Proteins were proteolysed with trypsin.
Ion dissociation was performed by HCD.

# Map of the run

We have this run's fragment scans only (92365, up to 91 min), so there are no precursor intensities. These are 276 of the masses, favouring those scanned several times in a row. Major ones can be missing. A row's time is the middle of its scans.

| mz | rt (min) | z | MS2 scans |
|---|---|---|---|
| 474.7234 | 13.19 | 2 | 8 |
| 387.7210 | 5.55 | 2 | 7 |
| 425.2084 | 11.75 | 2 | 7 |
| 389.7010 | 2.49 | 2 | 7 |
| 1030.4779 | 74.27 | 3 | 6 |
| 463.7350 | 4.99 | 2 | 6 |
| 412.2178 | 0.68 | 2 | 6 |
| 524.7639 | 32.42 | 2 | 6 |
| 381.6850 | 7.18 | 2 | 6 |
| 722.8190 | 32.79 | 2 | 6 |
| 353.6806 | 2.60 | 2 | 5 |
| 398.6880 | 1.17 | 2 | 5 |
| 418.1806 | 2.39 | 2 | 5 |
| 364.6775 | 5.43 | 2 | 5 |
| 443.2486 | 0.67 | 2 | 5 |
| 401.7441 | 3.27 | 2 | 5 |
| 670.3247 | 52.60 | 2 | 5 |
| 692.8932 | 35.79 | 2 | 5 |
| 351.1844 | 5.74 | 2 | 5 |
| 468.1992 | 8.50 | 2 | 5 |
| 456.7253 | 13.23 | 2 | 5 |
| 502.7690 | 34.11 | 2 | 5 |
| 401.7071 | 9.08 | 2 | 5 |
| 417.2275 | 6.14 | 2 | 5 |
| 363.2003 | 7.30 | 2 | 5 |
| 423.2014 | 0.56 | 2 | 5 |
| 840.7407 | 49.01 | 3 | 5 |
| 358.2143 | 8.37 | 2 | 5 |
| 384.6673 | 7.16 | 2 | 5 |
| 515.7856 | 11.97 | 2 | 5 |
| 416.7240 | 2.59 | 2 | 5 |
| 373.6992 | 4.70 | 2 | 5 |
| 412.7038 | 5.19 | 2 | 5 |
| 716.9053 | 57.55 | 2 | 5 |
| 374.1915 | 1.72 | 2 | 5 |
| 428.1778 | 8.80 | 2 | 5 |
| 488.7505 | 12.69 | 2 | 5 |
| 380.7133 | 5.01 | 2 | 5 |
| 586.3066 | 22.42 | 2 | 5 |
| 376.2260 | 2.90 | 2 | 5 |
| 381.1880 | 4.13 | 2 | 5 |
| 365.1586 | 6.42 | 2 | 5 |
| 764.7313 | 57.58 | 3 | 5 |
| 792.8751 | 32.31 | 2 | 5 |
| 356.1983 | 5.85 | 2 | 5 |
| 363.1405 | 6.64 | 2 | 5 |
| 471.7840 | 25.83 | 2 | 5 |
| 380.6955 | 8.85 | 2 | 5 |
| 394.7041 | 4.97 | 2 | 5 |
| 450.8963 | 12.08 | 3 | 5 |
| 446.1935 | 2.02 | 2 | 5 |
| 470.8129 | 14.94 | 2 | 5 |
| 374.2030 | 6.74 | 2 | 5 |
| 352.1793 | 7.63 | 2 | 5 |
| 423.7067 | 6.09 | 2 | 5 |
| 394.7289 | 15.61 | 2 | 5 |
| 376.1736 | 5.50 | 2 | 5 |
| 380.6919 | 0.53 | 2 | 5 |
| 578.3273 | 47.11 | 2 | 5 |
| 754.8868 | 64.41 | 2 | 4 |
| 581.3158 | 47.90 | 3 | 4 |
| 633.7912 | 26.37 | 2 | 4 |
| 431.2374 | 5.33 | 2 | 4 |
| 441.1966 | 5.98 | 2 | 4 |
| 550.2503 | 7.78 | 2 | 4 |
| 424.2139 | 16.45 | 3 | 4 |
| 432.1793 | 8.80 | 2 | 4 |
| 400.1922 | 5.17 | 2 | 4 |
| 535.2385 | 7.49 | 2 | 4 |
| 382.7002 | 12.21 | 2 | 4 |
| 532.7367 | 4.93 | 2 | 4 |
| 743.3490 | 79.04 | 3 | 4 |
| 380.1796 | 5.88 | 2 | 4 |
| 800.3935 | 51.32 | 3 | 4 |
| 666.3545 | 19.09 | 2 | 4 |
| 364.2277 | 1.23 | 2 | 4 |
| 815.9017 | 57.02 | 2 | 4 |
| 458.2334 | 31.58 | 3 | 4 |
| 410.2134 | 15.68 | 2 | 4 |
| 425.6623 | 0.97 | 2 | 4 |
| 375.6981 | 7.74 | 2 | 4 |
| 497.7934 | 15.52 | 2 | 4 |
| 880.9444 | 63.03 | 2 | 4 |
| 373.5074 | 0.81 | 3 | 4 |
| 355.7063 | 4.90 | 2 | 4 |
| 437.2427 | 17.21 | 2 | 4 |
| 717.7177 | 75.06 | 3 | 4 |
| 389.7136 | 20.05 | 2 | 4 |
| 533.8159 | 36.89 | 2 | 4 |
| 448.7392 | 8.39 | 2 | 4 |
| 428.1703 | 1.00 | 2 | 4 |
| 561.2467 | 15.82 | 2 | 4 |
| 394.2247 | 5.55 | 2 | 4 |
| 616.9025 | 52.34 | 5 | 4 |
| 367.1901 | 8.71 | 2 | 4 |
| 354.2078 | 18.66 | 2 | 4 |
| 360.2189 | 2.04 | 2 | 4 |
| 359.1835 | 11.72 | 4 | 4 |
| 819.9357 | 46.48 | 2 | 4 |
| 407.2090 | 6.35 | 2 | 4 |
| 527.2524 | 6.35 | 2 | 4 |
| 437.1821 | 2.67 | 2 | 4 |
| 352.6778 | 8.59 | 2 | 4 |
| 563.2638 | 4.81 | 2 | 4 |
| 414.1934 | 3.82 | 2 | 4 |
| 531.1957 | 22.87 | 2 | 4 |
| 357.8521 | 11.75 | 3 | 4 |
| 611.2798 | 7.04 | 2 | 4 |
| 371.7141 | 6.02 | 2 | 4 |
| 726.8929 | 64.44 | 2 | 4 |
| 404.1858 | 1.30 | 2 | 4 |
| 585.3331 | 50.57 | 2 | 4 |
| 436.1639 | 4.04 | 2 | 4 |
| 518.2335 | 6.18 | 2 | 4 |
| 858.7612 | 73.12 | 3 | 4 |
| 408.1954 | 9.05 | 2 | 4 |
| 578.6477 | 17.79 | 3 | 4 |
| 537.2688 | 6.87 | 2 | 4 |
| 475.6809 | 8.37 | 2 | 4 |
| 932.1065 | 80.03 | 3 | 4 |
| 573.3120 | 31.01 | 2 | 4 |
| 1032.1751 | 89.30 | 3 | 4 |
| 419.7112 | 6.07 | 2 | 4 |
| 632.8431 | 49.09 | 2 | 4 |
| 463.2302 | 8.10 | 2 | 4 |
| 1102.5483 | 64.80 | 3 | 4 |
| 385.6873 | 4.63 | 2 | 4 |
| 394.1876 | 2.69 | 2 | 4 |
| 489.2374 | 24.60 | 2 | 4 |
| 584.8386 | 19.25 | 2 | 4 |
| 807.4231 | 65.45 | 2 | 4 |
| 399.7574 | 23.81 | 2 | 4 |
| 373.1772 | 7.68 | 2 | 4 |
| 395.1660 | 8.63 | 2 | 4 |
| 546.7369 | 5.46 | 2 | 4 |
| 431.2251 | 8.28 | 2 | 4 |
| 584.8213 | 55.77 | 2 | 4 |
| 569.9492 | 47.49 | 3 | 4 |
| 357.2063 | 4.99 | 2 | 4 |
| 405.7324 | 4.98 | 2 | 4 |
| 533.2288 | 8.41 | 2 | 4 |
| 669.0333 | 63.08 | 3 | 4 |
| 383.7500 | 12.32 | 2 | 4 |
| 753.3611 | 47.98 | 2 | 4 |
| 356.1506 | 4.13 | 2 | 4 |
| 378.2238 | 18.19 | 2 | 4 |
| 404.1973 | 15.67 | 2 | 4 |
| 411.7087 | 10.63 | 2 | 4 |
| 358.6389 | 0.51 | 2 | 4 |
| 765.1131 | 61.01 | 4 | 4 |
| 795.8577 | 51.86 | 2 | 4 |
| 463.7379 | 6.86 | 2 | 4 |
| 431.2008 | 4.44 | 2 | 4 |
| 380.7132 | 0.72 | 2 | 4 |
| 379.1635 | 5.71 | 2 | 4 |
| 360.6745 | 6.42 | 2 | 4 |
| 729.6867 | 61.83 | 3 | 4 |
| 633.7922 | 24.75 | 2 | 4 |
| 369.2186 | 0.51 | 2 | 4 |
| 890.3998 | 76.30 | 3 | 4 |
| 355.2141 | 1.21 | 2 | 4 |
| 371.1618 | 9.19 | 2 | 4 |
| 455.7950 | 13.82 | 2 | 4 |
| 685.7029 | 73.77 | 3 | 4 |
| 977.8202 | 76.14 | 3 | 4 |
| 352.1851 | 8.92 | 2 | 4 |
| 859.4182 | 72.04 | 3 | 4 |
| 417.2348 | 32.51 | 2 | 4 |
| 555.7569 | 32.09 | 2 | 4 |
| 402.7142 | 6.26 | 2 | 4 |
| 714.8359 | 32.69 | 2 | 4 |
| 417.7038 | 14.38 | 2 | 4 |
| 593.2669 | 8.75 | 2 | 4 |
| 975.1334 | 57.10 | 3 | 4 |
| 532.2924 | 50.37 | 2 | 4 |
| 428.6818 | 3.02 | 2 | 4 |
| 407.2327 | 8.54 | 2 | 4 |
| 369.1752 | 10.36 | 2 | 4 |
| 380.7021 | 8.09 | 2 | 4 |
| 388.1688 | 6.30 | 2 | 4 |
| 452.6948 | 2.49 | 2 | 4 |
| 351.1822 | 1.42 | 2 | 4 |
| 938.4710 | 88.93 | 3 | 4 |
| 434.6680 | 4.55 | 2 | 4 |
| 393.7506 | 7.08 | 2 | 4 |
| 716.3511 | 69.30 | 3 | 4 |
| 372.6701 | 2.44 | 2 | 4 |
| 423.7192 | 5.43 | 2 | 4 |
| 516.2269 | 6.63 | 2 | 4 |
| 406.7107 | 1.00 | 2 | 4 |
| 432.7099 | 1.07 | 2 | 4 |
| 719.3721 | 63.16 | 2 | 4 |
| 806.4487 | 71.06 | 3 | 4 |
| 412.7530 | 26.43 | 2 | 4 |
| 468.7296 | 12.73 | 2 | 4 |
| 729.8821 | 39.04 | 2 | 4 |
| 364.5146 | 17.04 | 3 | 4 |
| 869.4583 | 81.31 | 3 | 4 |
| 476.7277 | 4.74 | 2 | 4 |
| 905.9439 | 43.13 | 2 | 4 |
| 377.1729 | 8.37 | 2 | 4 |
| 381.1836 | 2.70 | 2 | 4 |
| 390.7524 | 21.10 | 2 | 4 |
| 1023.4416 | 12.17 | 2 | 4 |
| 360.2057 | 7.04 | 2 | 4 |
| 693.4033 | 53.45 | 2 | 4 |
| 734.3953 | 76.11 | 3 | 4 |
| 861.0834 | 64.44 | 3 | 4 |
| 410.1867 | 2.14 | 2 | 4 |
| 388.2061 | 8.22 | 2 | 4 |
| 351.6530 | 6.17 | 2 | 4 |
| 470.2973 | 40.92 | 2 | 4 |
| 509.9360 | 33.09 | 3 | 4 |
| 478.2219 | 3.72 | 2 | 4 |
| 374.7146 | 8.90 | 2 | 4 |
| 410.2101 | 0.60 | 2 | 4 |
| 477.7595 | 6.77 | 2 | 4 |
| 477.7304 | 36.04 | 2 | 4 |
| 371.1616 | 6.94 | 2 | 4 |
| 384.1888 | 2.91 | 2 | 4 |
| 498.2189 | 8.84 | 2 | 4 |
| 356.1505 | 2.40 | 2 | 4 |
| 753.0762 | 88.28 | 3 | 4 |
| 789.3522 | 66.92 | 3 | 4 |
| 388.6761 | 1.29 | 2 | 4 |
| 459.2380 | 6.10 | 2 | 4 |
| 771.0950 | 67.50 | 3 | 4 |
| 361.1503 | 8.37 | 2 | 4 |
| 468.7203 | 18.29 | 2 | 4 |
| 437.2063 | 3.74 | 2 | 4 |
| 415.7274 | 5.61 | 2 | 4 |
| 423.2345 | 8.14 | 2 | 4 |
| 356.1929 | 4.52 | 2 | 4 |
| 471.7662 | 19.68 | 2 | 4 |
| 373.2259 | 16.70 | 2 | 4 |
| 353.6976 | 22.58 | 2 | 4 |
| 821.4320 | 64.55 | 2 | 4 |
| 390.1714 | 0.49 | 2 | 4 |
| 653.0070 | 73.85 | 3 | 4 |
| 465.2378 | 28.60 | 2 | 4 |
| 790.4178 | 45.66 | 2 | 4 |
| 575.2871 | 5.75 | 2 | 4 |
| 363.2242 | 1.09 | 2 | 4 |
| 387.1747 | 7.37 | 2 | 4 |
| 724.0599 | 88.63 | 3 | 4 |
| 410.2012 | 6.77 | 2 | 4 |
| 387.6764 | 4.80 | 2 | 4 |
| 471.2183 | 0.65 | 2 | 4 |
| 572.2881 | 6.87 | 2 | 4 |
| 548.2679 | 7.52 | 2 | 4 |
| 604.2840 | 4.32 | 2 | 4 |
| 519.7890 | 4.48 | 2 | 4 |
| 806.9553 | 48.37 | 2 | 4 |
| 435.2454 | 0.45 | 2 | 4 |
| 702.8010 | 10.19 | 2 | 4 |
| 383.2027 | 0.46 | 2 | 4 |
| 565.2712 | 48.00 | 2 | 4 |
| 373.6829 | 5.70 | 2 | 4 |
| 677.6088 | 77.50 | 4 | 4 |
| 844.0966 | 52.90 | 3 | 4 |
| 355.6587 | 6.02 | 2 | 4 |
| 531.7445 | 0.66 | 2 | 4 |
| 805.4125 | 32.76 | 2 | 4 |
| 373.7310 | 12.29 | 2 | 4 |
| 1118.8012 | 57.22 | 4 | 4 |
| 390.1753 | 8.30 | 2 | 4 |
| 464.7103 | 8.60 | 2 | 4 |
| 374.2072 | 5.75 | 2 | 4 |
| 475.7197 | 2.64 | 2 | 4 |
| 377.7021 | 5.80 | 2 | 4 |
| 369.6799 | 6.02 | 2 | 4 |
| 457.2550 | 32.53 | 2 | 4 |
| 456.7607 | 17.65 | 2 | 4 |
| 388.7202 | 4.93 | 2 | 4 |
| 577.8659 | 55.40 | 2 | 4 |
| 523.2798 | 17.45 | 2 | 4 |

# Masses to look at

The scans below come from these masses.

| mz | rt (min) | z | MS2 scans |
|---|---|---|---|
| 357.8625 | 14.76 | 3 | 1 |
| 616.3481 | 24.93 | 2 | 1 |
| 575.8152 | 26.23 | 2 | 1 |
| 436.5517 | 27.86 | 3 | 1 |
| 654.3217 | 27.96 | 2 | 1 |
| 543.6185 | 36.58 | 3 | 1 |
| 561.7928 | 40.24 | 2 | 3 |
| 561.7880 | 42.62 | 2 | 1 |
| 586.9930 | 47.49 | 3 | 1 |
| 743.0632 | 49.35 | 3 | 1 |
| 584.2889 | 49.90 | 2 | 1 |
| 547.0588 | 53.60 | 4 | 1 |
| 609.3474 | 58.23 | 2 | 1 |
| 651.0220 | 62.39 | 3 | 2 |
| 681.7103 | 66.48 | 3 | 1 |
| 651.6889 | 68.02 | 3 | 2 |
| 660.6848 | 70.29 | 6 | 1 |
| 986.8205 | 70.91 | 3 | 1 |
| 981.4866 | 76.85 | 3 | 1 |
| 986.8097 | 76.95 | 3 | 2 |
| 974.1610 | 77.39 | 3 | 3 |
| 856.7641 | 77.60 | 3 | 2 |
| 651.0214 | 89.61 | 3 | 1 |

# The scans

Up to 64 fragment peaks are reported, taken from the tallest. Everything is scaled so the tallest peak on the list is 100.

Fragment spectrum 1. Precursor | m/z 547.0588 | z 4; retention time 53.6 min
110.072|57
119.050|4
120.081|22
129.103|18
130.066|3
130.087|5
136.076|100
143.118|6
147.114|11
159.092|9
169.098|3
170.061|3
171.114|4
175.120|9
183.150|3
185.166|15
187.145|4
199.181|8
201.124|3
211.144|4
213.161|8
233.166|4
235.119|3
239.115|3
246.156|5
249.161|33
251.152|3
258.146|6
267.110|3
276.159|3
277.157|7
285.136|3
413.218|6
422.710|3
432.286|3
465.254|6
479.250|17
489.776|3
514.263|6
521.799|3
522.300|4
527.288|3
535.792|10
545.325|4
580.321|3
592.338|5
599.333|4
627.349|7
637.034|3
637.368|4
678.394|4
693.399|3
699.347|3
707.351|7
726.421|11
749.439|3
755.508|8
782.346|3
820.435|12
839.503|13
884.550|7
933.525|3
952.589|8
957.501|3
Call: YLLGDHNGLLHLLVITHEK
Chance of being right: 99%
Also possible: -
Peak labels: [(136.076, "imm Y"), (110.072, "imm H"), (249.161, "a2"), (129.103, "y1-H2O"), (185.166, "int LV-CO"), (839.503, "y7"), (726.421, "y6"), (147.114, "y1"), (213.161, "int LV"), (952.589, "y8"), (277.157, "b2"), (627.349, "y5"), (514.263, "y4"), (258.146, "y2-H2O"), (143.118, "int LG-CO"), (413.218, "y3"), (130.087, "y1-NH3"), (171.114, "int LG"), (545.325, "y9^2"), (599.333, "y16^3"), (678.394, "y12-NH3^2"), (637.368, "b17^3"), (130.066, "y2-NH3^2"), (276.159, "y2"), (580.321, "y15^3"), (699.347, "b6"), (239.115, "int TH"), (251.152, "int LH"), (637.034, "y17^3"), (267.110, "int HE")]

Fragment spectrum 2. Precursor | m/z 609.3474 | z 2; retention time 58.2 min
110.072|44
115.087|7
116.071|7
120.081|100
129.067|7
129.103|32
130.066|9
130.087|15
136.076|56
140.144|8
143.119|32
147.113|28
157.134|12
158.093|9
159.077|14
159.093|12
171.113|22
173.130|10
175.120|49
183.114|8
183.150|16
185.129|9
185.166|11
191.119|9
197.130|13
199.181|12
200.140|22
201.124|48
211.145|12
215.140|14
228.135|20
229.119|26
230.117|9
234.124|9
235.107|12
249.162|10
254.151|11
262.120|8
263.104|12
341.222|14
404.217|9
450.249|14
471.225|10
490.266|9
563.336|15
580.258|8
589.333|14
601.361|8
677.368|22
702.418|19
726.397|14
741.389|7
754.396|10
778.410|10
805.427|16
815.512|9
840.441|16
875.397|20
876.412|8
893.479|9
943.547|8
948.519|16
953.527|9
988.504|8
Call: GLVGLNFLQEK
Chance of being right: 99%
Also possible: -
Peak labels: [(120.081, "imm F"), (129.103, "y1-H2O"), (143.119, "a2"), (147.113, "y1"), (171.113, "b2"), (948.519, "y8"), (130.087, "y1-NH3"), (778.410, "y6"), (404.217, "y3")]

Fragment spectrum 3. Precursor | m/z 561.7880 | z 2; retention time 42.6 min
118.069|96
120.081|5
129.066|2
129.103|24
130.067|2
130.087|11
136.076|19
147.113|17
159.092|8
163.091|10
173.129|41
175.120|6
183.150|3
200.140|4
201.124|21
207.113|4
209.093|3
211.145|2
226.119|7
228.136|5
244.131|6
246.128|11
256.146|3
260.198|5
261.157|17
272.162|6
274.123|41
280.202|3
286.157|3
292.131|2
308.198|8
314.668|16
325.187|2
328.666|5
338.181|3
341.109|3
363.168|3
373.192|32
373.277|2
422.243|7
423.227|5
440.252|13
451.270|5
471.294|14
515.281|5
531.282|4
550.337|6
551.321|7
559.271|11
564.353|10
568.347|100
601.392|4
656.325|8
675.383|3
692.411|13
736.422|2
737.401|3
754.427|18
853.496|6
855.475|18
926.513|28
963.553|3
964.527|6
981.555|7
Call: EDGGYEVILK
Chance of being right: 90%
Also possible: -
Peak labels: [(129.103, "y1-H2O"), (136.076, "imm Y"), (147.113, "y1"), (130.087, "y1-NH3"), (260.198, "y2"), (601.392, "y5"), (341.109, "b4-H2O"), (373.277, "y3")]

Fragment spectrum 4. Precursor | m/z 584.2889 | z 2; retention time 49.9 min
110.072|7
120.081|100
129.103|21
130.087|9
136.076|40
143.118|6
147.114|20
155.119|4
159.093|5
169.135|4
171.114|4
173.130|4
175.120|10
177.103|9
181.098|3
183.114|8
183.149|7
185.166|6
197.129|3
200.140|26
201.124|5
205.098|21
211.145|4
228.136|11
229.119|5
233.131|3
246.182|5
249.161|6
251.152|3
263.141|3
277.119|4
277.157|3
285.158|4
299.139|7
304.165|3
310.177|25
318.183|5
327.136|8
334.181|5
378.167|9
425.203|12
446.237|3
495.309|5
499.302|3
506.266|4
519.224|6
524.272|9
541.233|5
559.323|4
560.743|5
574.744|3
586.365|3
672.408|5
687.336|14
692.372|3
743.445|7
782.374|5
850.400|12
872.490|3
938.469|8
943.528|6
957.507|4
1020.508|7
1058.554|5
Call: FGLYYVDYK
Chance of being right: 99%
Also possible: -
Peak labels: [(120.081, "imm F"), (136.076, "imm Y"), (310.177, "y2"), (129.103, "y1-H2O"), (205.098, "b2"), (147.114, "y1"), (687.336, "y5"), (425.203, "y3"), (850.400, "y6"), (130.087, "y1-NH3"), (177.103, "a2"), (378.167, "int YVD"), (524.272, "y4"), (327.136, "int YY"), (299.139, "int YY-CO"), (1020.508, "y8"), (143.118, "int GL-CO"), (249.161, "int LY-CO"), (318.183, "b3"), (541.233, "int YYVD"), (171.114, "int GL"), (506.266, "y4-H2O"), (263.141, "int YV"), (277.157, "int LY")]

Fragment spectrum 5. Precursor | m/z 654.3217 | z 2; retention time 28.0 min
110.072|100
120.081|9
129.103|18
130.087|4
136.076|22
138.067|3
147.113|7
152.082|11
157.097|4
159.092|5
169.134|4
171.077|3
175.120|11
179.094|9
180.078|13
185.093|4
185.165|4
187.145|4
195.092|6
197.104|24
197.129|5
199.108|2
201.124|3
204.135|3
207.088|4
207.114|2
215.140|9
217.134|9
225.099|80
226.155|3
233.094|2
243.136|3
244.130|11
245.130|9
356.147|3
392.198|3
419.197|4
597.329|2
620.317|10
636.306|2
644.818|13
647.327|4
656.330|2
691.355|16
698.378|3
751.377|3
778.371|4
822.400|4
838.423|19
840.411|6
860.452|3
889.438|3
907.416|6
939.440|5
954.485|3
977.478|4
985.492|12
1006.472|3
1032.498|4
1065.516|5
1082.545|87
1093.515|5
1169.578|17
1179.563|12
Call: ITSVEMFSTHR
Chance of being right: 99%
Also possible: -
Peak labels: [(110.072, "imm H"), (175.120, "y1"), (120.081, "imm F"), (215.140, "b2"), (907.416, "y7"), (197.129, "b2-H2O"), (1093.515, "y9"), (187.145, "a2"), (647.327, "y5"), (778.371, "y6"), (1006.472, "y8")]

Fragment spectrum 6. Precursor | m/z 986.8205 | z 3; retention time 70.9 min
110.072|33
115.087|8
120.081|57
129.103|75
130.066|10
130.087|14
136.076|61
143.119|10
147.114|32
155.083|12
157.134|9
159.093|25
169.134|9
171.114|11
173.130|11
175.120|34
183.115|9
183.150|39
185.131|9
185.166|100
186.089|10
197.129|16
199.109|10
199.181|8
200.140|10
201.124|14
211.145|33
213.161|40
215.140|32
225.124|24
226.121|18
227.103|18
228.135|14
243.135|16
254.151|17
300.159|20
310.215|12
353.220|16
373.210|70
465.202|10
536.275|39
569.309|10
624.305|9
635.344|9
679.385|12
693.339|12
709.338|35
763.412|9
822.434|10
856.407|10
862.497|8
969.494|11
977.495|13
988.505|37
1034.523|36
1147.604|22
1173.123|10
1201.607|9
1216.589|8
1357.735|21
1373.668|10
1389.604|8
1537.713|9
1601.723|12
Call: VIENANVIM(ox)ATYEDPLLGDVQVYPEK and a sodium ion in place of a proton (+21.982 Da), position not fixed by the fragments
Chance of being right: 40%
Also possible: -
Peak labels: [(185.166, "a2"), (129.103, "y1-H2O"), (373.210, "y3"), (136.076, "imm Y"), (213.161, "b2"), (536.275, "y4"), (1034.523, "y9"), (147.114, "y1"), (1147.604, "y10"), (1357.735, "y12"), (130.087, "y1-NH3"), (977.495, "y8"), (1601.723, "b14"), (1373.668, "y24^2"), (130.066, "y2-NH3^2"), (635.344, "y5"), (624.305, "b6-NH3"), (1216.589, "y21^2")]

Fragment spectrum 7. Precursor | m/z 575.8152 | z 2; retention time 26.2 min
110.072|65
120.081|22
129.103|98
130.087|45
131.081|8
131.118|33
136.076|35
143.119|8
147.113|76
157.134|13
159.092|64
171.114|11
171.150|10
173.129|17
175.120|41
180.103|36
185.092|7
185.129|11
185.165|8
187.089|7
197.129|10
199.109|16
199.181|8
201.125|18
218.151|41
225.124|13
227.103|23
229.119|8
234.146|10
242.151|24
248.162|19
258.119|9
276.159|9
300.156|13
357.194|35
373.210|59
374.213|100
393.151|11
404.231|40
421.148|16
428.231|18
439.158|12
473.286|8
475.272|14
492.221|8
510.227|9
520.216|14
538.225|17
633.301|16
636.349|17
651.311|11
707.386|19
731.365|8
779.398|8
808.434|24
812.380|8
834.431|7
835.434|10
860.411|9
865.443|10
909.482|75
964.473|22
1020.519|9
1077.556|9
Call: LQTTAYNALR
Chance of being right: 99%
Also possible: -
Peak labels: [(909.482, "y8"), (175.120, "y1"), (136.076, "imm Y"), (808.434, "y7"), (242.151, "b2"), (707.386, "y6"), (636.349, "y5"), (225.124, "b2-NH3"), (1020.519, "y9-NH3"), (473.286, "y4")]

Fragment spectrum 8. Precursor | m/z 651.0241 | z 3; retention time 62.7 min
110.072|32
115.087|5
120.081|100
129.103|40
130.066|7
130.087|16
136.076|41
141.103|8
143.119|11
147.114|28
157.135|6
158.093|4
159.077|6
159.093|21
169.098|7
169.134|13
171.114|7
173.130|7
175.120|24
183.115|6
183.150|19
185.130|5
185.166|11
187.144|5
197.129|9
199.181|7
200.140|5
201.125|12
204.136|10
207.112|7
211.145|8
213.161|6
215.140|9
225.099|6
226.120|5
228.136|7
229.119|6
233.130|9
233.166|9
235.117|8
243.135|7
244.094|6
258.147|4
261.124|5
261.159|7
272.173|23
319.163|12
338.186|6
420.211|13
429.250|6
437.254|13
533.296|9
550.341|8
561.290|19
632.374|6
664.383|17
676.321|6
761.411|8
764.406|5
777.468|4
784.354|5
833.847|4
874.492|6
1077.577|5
Call: HSIVINLGDQLEVITN(deam)GK
Chance of being right: 99%
Also possible: -
Peak labels: [(129.103, "y1-H2O"), (110.072, "imm H"), (147.114, "y1"), (664.383, "b6"), (130.087, "y1-NH3"), (437.254, "b4"), (420.211, "y4"), (319.163, "y3"), (204.136, "y2"), (533.296, "y5"), (550.341, "b5"), (761.411, "y7"), (338.186, "b3"), (874.492, "y8"), (225.099, "b2"), (632.374, "y6"), (1077.577, "b10"), (777.468, "b7"), (258.147, "y5-H2O^2")]

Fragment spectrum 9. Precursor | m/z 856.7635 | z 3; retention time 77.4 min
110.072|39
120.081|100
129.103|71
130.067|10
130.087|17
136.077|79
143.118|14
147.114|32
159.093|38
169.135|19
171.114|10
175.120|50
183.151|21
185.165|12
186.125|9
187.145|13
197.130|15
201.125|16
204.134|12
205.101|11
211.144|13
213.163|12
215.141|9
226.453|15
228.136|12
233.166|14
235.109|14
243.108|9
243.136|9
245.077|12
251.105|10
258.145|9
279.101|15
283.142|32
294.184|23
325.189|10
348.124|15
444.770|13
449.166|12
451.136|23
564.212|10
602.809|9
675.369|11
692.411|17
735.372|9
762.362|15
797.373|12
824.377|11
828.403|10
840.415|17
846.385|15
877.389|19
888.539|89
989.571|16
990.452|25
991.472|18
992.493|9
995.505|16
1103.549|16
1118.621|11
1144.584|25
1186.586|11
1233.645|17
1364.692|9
Call: YSQHFVDLLTMDETPVQYLLR
Chance of being right: 99%
Also possible: -
Peak labels: [(120.081, "imm F"), (888.539, "y7"), (136.077, "imm Y"), (175.120, "y1"), (110.072, "imm H"), (990.452, "b8"), (877.389, "b7"), (169.135, "int PV-CO"), (1233.645, "y10"), (692.411, "y5"), (989.571, "y8"), (1103.549, "b9"), (348.124, "int TMD"), (197.130, "int PV"), (762.362, "b6"), (444.770, "y7^2"), (187.145, "int LT-CO"), (245.077, "int DE"), (228.136, "int VQ"), (1186.586, "b10-H2O"), (1118.621, "y9"), (325.189, "int PVQ"), (251.105, "b2"), (1364.692, "y11"), (602.809, "b10^2"), (215.141, "int LT")]

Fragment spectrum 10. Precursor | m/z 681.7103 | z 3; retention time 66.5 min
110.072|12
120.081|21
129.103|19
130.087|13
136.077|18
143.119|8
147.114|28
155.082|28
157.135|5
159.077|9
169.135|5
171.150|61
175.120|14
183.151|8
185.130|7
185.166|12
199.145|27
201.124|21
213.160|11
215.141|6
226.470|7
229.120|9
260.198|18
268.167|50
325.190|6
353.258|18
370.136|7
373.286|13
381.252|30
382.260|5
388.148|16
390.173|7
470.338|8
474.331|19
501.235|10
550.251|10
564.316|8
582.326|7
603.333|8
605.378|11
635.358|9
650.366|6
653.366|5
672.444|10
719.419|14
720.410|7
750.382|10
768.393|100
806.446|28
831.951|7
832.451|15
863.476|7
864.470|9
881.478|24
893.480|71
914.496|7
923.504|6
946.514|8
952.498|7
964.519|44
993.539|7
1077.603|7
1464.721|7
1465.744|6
Call: VVPGLIGGSADLASSNMTLLK
Chance of being right: 99%
Also possible: -
Peak labels: [(893.480, "y8"), (171.150, "a2"), (268.167, "int PGL"), (964.519, "y9"), (381.252, "int PGLI"), (147.114, "y1"), (806.446, "y7"), (199.145, "b2"), (129.103, "y1-H2O"), (474.331, "y4"), (260.198, "y2"), (719.419, "y6"), (373.286, "y3"), (130.087, "y1-NH3"), (605.378, "y5"), (946.514, "y9-H2O"), (1077.603, "y10")]

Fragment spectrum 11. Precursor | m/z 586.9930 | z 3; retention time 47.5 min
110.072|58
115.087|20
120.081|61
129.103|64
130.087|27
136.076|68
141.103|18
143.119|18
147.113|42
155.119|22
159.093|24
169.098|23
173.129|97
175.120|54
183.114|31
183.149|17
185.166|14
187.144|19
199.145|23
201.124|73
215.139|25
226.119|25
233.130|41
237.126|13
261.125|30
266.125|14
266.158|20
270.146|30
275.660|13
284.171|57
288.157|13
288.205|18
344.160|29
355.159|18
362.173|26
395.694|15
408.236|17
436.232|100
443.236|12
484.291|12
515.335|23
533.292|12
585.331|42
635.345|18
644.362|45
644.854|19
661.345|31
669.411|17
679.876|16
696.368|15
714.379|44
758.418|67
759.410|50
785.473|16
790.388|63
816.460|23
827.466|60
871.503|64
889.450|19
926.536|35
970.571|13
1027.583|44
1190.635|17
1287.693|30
Call: LSTVAPYTVLETSIHK
Chance of being right: 99%
Also possible: -
Peak labels: [(173.129, "a2"), (201.124, "b2"), (136.076, "imm Y"), (129.103, "y1-H2O"), (827.466, "y7"), (110.072, "imm H"), (284.171, "y2"), (644.362, "y11^2"), (1027.583, "y9"), (714.379, "y6"), (147.113, "y1"), (585.331, "y5"), (926.536, "y8"), (183.114, "b2-H2O"), (270.146, "int STV-H2O"), (1287.693, "y11"), (344.160, "int PYT-H2O"), (130.087, "y1-NH3"), (362.173, "int PYT"), (635.345, "y11-H2O^2"), (1190.635, "y10"), (679.876, "y12^2"), (696.368, "y6-H2O"), (288.157, "int STV"), (484.291, "y4")]
Apparently also in the isolation window: HQGLPQEVLNENLLR/3 at m/z 587.32, with y1 175.120, b2 266.125, y2 288.205, b4 436.232, y4 515.335, b6 661.345, y6 758.418, b7 790.388, y7 871.503, y8 970.571

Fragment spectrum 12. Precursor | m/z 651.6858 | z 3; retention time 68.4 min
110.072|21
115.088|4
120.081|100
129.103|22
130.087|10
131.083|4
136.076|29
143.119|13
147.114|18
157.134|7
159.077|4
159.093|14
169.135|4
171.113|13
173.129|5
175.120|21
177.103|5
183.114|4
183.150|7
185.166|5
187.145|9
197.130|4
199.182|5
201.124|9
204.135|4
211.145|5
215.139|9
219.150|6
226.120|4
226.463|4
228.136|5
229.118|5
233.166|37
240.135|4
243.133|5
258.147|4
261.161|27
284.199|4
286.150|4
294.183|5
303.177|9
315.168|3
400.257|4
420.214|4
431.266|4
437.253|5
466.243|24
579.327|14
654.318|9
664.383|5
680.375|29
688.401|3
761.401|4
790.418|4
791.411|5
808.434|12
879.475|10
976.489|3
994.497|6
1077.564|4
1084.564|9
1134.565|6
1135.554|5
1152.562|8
Call: LFIGLSGLGTDAQTLYQR
Chance of being right: 99%
Also possible: -
Peak labels: [(120.081, "imm F"), (233.166, "a2"), (136.076, "imm Y"), (680.375, "y5"), (261.161, "b2"), (466.243, "y3"), (175.120, "y1"), (579.327, "y4"), (143.119, "int IG-CO"), (171.113, "int IG"), (808.434, "y6"), (879.475, "y7"), (201.124, "int LS"), (303.177, "y2"), (187.145, "int TL-CO"), (215.139, "int TL"), (1152.562, "y10"), (1134.565, "y10-H2O"), (994.497, "y8"), (791.411, "y6-NH3"), (1135.554, "y10-NH3"), (228.136, "int GLG"), (173.129, "int LS-CO"), (159.077, "int GT"), (183.114, "int LS-H2O"), (197.130, "int TL-H2O"), (790.418, "y15^2"), (284.199, "int IGL"), (286.150, "y2-NH3"), (431.266, "b4"), (258.147, "int GLS"), (240.135, "int GLS-H2O"), (131.083, "int GT-CO"), (315.168, "int GLSG"), (976.489, "y8-H2O"), (688.401, "b7")]

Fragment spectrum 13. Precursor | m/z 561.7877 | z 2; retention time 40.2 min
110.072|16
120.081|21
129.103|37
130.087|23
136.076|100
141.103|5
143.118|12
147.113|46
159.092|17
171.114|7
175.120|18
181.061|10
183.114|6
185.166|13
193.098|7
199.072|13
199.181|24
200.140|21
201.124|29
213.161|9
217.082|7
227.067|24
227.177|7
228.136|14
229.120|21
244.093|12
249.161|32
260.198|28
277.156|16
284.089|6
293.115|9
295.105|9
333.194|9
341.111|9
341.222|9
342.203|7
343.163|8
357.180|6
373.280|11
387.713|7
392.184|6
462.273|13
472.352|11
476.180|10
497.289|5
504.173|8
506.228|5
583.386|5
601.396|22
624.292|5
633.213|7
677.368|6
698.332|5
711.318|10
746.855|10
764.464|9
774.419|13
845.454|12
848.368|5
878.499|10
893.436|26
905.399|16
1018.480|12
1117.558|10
Same precursor as scan 3, but 2 min earlier. The peaks in common include that scan's y1, y2, y3 and y5.
Call: EDGGYEVILK
Chance of being right: 99%
Also possible: -
Peak labels: [(136.076, "imm Y"), (147.113, "y1"), (129.103, "y1-H2O"), (260.198, "y2"), (227.067, "b2-H2O"), (130.087, "y1-NH3"), (601.396, "y5"), (472.352, "y4"), (373.280, "y3"), (878.499, "y8"), (341.111, "b4-H2O"), (764.464, "y6"), (504.173, "b5-H2O"), (342.203, "int EVI"), (217.082, "a2"), (633.213, "b6-H2O"), (392.184, "int YEV"), (284.089, "b3-H2O"), (583.386, "y5-H2O")]

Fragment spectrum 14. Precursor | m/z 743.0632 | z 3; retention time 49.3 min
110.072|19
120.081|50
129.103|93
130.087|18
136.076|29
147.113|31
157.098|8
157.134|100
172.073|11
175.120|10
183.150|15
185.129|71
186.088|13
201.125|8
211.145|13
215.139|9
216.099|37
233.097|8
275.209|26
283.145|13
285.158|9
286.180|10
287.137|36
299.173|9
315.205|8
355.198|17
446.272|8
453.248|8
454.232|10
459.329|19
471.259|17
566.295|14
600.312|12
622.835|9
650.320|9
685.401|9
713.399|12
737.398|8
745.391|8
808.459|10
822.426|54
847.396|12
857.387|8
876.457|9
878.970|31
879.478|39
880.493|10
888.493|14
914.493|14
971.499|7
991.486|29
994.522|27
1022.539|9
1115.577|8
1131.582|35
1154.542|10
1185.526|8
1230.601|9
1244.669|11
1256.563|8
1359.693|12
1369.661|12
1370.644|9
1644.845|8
Call: unknown
Several fragments fit a peptide of similar m/z: LAFYDYIGNNPAK/2 at m/z 743.37, with y1 147.113, b2 185.129, y3 315.205, y6 600.312, y7 713.399, y8 876.457, y9 991.486, y10 1154.542

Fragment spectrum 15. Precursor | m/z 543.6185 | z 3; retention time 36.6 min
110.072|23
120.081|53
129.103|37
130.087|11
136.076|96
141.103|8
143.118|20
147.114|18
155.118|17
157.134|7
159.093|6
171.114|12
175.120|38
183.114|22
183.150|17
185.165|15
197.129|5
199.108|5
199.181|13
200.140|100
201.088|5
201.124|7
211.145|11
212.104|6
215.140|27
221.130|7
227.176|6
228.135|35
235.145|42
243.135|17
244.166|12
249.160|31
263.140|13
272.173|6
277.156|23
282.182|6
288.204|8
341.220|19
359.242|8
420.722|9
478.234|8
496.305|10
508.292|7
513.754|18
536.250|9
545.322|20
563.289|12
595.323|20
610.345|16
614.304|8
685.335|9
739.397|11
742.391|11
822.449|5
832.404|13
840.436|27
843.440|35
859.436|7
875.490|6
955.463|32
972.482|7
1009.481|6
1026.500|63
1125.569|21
Call: NLLYVADTENHALR
Chance of being right: 85%
Also possible: NILYVADTENHALR 15%
Peak labels, taking the likeliest candidate: [(200.140, "a2"), (136.076, "imm Y"), (1026.500, "y9"), (235.145, "int YV-CO"), (175.120, "y1"), (228.135, "b2"), (955.463, "y8"), (249.160, "int LY-CO"), (840.436, "y7"), (110.072, "imm H"), (277.156, "int LY"), (1125.569, "y10"), (143.118, "int VA-CO"), (341.220, "b3"), (513.754, "y9^2"), (610.345, "y5"), (263.140, "int YV"), (199.181, "int LL-CO"), (171.114, "int VA"), (563.289, "y10^2"), (496.305, "y4"), (420.722, "y7^2"), (359.242, "y3"), (478.234, "y8^2"), (288.204, "y2"), (1009.481, "y9-NH3"), (227.176, "int LL")]
Apparently also in the isolation window: LETFSAVYR/2 at m/z 543.29, with b2 243.135, y4 508.292, y5 595.323, y6 742.391, y7 843.440, y8 972.482

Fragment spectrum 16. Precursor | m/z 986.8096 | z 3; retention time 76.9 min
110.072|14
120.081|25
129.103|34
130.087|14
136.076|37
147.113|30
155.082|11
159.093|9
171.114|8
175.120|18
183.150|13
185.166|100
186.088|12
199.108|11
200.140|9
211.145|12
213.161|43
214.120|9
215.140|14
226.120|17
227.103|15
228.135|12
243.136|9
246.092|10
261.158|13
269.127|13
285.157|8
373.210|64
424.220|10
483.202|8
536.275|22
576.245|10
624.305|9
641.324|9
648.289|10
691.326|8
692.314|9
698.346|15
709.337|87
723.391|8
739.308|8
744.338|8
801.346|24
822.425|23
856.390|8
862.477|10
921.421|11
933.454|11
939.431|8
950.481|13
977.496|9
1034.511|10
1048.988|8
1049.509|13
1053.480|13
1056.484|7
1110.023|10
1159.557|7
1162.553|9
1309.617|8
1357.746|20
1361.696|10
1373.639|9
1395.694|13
Call: VIENANVIMATYEDPLLGDVQVYPEK + a calcium ion in place of two protons (+37.947 Da) (site open)
Chance of being right: 40%
Also possible: -
Peak labels: [(185.166, "a2"), (373.210, "y3"), (213.161, "b2"), (136.076, "imm Y"), (129.103, "y1-H2O"), (147.113, "y1"), (536.275, "y4"), (1357.746, "y12"), (130.087, "y1-NH3"), (1053.480, "y18^2"), (862.477, "y7"), (1034.511, "y9"), (1110.023, "y19^2"), (1373.639, "y24^2"), (977.496, "y8"), (641.324, "b6"), (624.305, "b6-NH3"), (285.157, "int ANV"), (1159.557, "y20^2")]

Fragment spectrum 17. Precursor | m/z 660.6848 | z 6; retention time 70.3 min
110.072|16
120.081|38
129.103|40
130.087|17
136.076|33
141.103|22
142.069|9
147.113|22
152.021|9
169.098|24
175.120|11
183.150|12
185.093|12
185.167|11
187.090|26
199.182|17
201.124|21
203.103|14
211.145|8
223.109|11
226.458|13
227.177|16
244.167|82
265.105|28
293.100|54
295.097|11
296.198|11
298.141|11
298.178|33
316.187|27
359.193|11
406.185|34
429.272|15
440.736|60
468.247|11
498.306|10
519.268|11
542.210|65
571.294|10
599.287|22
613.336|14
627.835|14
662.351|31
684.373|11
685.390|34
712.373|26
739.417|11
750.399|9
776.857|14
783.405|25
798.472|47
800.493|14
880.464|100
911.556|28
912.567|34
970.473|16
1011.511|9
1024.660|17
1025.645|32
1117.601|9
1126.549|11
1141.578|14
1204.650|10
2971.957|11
Call: SKPGVPLISPPPHHDIYSIEDLAQLIYDLHQVNPR
Chance of being right: 60%
Also possible: -
Peak labels: [(136.076, "imm Y"), (110.072, "imm H"), (1141.578, "y9"), (627.835, "y10^2"), (613.336, "y5"), (175.120, "y1"), (684.373, "y11^2"), (571.294, "y9^2"), (750.399, "y6")]

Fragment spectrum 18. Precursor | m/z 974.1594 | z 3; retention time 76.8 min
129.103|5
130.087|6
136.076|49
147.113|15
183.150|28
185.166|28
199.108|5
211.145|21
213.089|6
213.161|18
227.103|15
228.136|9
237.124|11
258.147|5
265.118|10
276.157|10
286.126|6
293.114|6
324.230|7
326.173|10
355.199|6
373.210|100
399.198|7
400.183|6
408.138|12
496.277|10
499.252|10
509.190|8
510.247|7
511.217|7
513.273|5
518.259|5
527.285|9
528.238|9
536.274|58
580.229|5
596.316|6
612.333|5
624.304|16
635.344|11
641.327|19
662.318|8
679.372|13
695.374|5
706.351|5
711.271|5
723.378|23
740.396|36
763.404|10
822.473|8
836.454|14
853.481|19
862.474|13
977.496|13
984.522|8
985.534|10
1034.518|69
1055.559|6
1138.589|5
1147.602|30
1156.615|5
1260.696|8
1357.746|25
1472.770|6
Call: VIENANVIMATYEDPLLGDVQVYPEK
Chance of being right: 99%
Also possible: -
Peak labels: [(373.210, "y3"), (1034.518, "y9"), (536.274, "y4"), (136.076, "imm Y"), (740.396, "b7"), (1147.602, "y10"), (185.166, "a2"), (183.150, "int PL-CO"), (1357.746, "y12"), (211.145, "int PL"), (641.327, "b6"), (853.481, "b8"), (213.161, "b2"), (624.304, "b6-NH3"), (147.113, "y1"), (227.103, "int PE"), (836.454, "b8-NH3"), (862.474, "y7"), (977.496, "y8"), (679.372, "y12^2"), (408.138, "int YED"), (635.344, "y5"), (237.124, "int TY-CO"), (326.173, "int DPL"), (496.277, "int PLLGD"), (763.404, "y6"), (265.118, "int TY"), (276.157, "y2"), (228.136, "int VQ"), (527.285, "b5"), (509.190, "int TYED"), (984.522, "b9"), (1260.696, "y11"), (324.230, "int PLL"), (399.198, "int NANV"), (213.089, "int DP"), (293.114, "int YE"), (400.183, "int GDVQ"), (130.087, "y1-NH3"), (1055.559, "b10"), (355.199, "y3-H2O"), (1472.770, "y13"), (199.108, "int PE-CO"), (1138.589, "b11-H2O"), (258.147, "y2-H2O"), (1156.615, "b11"), (518.259, "y4-H2O"), (129.103, "y1-H2O")]

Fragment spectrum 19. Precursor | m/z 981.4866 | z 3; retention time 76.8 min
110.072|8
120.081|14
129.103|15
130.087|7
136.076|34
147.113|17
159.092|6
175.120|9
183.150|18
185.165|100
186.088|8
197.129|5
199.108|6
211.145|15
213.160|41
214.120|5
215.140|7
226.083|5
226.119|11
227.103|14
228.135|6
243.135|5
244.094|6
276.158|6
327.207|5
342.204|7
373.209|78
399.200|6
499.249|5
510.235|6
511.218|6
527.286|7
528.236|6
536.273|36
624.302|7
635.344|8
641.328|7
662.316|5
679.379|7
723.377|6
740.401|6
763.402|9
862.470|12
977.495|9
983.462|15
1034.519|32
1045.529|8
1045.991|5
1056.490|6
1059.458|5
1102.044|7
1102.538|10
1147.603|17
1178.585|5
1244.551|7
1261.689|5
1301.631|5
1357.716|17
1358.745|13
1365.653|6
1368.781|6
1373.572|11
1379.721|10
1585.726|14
Against scan 18, this peptide measures about 21.98 Da heavier. Recurring here: scan 18's y4, y5, y6, y7, y8, y9, y10 and y12^2.
Call: VIENANVIMATYEDPLLGDVQVYPEK with a sodium ion in place of a proton (+21.982 Da); the site is not settled
Chance of being right: 90%
Also possible: -
Peak labels: [(185.165, "a2"), (373.209, "y3"), (213.160, "b2"), (536.273, "y4"), (136.076, "imm Y"), (1034.519, "y9"), (183.150, "int PL-CO"), (1147.603, "y10"), (147.113, "y1"), (211.145, "int PL"), (129.103, "y1-H2O"), (227.103, "int PE"), (1585.726, "b14"), (862.470, "y7"), (1102.538, "y19^2 iso1"), (977.495, "y8"), (763.402, "y6"), (635.344, "y5"), (186.088, "int NA"), (624.302, "b6-NH3"), (641.328, "b6"), (679.379, "y12^2"), (527.286, "b5"), (130.087, "y1-NH3"), (215.140, "int IE-CO"), (342.204, "b3"), (1102.044, "y19^2"), (740.401, "b7"), (723.377, "b7-NH3"), (199.108, "int PE-CO"), (399.200, "int NANV"), (1365.653, "y24^2"), (276.158, "y2"), (244.094, "int EN"), (228.135, "int VQ"), (243.135, "int IE"), (226.083, "int EN-H2O"), (214.120, "int NV"), (327.207, "int NVI")]

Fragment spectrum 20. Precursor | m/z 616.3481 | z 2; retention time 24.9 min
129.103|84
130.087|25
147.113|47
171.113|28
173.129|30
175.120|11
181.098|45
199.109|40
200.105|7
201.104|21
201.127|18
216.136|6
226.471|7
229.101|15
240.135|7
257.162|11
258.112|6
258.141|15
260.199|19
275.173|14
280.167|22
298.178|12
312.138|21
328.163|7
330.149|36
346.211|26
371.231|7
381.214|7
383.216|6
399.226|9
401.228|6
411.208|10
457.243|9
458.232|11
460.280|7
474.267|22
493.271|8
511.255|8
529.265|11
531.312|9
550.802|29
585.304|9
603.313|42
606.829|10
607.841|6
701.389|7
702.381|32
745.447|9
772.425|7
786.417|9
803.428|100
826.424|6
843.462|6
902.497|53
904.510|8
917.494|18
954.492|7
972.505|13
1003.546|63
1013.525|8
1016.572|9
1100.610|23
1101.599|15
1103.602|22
Call: KSVGDLTAAELK
Chance of being right: 99%
Also possible: -
Peak labels: [(129.103, "y1-H2O"), (147.113, "y1"), (199.109, "b2-NH3"), (130.087, "y1-NH3"), (1103.602, "y11"), (260.199, "y2"), (917.494, "y9"), (972.505, "b10"), (298.178, "b3-NH3"), (1016.572, "y10"), (745.447, "y7"), (531.312, "y5"), (701.389, "b7"), (772.425, "b8"), (954.492, "b10-H2O"), (371.231, "y3-H2O"), (460.280, "y4"), (843.462, "b9"), (607.841, "parent-NH3^2"), (216.136, "b2")]

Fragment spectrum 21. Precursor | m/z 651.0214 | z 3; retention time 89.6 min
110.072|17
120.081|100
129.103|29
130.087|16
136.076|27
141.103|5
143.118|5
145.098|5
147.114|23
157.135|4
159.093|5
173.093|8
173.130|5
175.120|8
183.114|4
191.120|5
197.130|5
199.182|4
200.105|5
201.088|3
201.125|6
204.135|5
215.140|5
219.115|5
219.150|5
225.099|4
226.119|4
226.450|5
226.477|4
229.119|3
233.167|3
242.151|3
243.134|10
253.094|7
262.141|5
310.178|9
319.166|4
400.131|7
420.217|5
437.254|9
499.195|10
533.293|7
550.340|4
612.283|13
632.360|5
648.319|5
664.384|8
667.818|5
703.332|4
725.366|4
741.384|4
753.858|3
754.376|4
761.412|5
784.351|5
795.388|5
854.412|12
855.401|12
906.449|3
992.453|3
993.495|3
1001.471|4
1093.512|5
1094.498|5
Same precursor as scan 8, but 27 min later. Shared peaks include scan 8's b6, y1, y2, y3, y4, y5, y6 and y7.
Call: HSIVINLGDQLEVITN(deam)GK
Chance of being right: 99%
Also possible: -
Peak labels: [(129.103, "y1-H2O"), (147.114, "y1"), (110.072, "imm H"), (130.087, "y1-NH3"), (437.254, "b4"), (664.384, "b6"), (533.293, "y5"), (632.360, "y6"), (204.135, "y2"), (420.217, "y4"), (761.412, "y7"), (550.340, "b5"), (319.166, "y3"), (225.099, "b2")]

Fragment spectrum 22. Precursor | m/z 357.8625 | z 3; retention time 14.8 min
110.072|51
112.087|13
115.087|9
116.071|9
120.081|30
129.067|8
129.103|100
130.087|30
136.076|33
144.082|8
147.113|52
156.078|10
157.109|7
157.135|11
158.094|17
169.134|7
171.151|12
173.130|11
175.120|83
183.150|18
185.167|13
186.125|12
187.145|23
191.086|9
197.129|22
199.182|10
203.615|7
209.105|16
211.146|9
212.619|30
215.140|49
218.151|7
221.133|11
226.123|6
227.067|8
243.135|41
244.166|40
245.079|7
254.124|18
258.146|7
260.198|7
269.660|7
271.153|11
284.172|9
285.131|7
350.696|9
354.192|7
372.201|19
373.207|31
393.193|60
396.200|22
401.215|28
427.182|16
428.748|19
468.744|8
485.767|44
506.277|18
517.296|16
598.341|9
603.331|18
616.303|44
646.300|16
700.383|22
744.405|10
Call: TNRPPLSMR
Chance of being right: 99%
Also possible: -
Peak labels: [(175.120, "y1"), (393.193, "y3"), (485.767, "y8^2"), (700.383, "y6"), (428.748, "y7^2"), (372.201, "b3"), (506.277, "y4"), (603.331, "y5"), (158.094, "y1-NH3"), (112.087, "imm R-NH3"), (350.696, "y6^2"), (354.192, "b3-H2O"), (157.109, "y1-H2O"), (226.123, "b4-H2O^2")]

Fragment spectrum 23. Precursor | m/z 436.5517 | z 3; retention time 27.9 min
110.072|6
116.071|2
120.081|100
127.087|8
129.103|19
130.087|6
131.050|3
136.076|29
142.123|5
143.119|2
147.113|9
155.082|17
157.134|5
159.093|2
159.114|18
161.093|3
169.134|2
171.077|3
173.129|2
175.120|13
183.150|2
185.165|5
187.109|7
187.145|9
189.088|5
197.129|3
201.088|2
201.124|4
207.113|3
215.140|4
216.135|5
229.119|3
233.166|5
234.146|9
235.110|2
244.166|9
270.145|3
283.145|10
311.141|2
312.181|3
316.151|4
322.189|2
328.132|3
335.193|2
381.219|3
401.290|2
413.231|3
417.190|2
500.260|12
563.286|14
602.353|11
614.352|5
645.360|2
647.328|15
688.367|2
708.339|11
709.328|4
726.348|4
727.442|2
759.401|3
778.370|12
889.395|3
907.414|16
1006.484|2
The same neutral mass as scan 5, in a different charge state and at about the same time. Recurring here: that scan's b2, y1, y5, y6, y7 and y8.
Call: ITSVEMFSTHR
Chance of being right: 99%
Also possible: -
Peak labels: [(120.081, "imm F"), (159.114, "int SV-CO"), (907.414, "y7"), (647.328, "y5"), (175.120, "y1"), (778.370, "y6"), (500.260, "y4"), (187.145, "a2"), (187.109, "int SV"), (110.072, "imm H"), (189.088, "int TS"), (201.124, "int VE-CO"), (215.140, "b2"), (316.151, "int SVE"), (161.093, "int TS-CO"), (229.119, "int VE"), (312.181, "y2"), (197.129, "b2-H2O"), (413.231, "y3"), (171.077, "int TS-H2O"), (207.113, "int FS-CO"), (889.395, "y7-H2O"), (1006.484, "y8"), (235.110, "int FS")]

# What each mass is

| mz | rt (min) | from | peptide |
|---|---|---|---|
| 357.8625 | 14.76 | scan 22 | TNRPPLSMR |
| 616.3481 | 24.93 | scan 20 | KSVGDLTAAELK |
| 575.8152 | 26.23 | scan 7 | LQTTAYNALR |
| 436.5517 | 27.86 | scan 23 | ITSVEMFSTHR |
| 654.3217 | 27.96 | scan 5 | ITSVEMFSTHR |
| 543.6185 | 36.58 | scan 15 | NLLYVADTENHALR |
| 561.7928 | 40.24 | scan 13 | EDGGYEVILK |
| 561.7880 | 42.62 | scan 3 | EDGGYEVILK |
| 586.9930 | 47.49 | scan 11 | LSTVAPYTVLETSIHK |
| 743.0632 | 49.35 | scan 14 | not assigned |
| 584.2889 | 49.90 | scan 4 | FGLYYVDYK |
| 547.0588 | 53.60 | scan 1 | YLLGDHNGLLHLLVITHEK |
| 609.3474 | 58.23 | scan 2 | GLVGLNFLQEK |
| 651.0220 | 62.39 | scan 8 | HSIVINLGDQLEVITN(deam)GK |
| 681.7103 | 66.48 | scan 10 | VVPGLIGGSADLASSNMTLLK |
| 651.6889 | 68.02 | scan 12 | LFIGLSGLGTDAQTLYQR |
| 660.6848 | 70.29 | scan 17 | SKPGVPLISPPPHHDIYSIEDLAQLIYDLHQVNPR (uncertain) |
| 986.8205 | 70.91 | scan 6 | VIENANVIM(ox)ATYEDPLLGDVQVYPEK with a sodium ion in place of a proton (+21.982 Da); the site is not settled (only a guess) |
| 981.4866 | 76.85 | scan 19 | VIENANVIMATYEDPLLGDVQVYPEK with a sodium ion in place of a proton (+21.982 Da) (unlocalised) |
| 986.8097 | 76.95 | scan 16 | VIENANVIMATYEDPLLGDVQVYPEK + a calcium ion in place of two protons (+37.947 Da) (site open) (only a guess) |
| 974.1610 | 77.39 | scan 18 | VIENANVIMATYEDPLLGDVQVYPEK |
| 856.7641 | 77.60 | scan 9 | YSQHFVDLLTMDETPVQYLLR |
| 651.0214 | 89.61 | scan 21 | HSIVINLGDQLEVITN(deam)GK |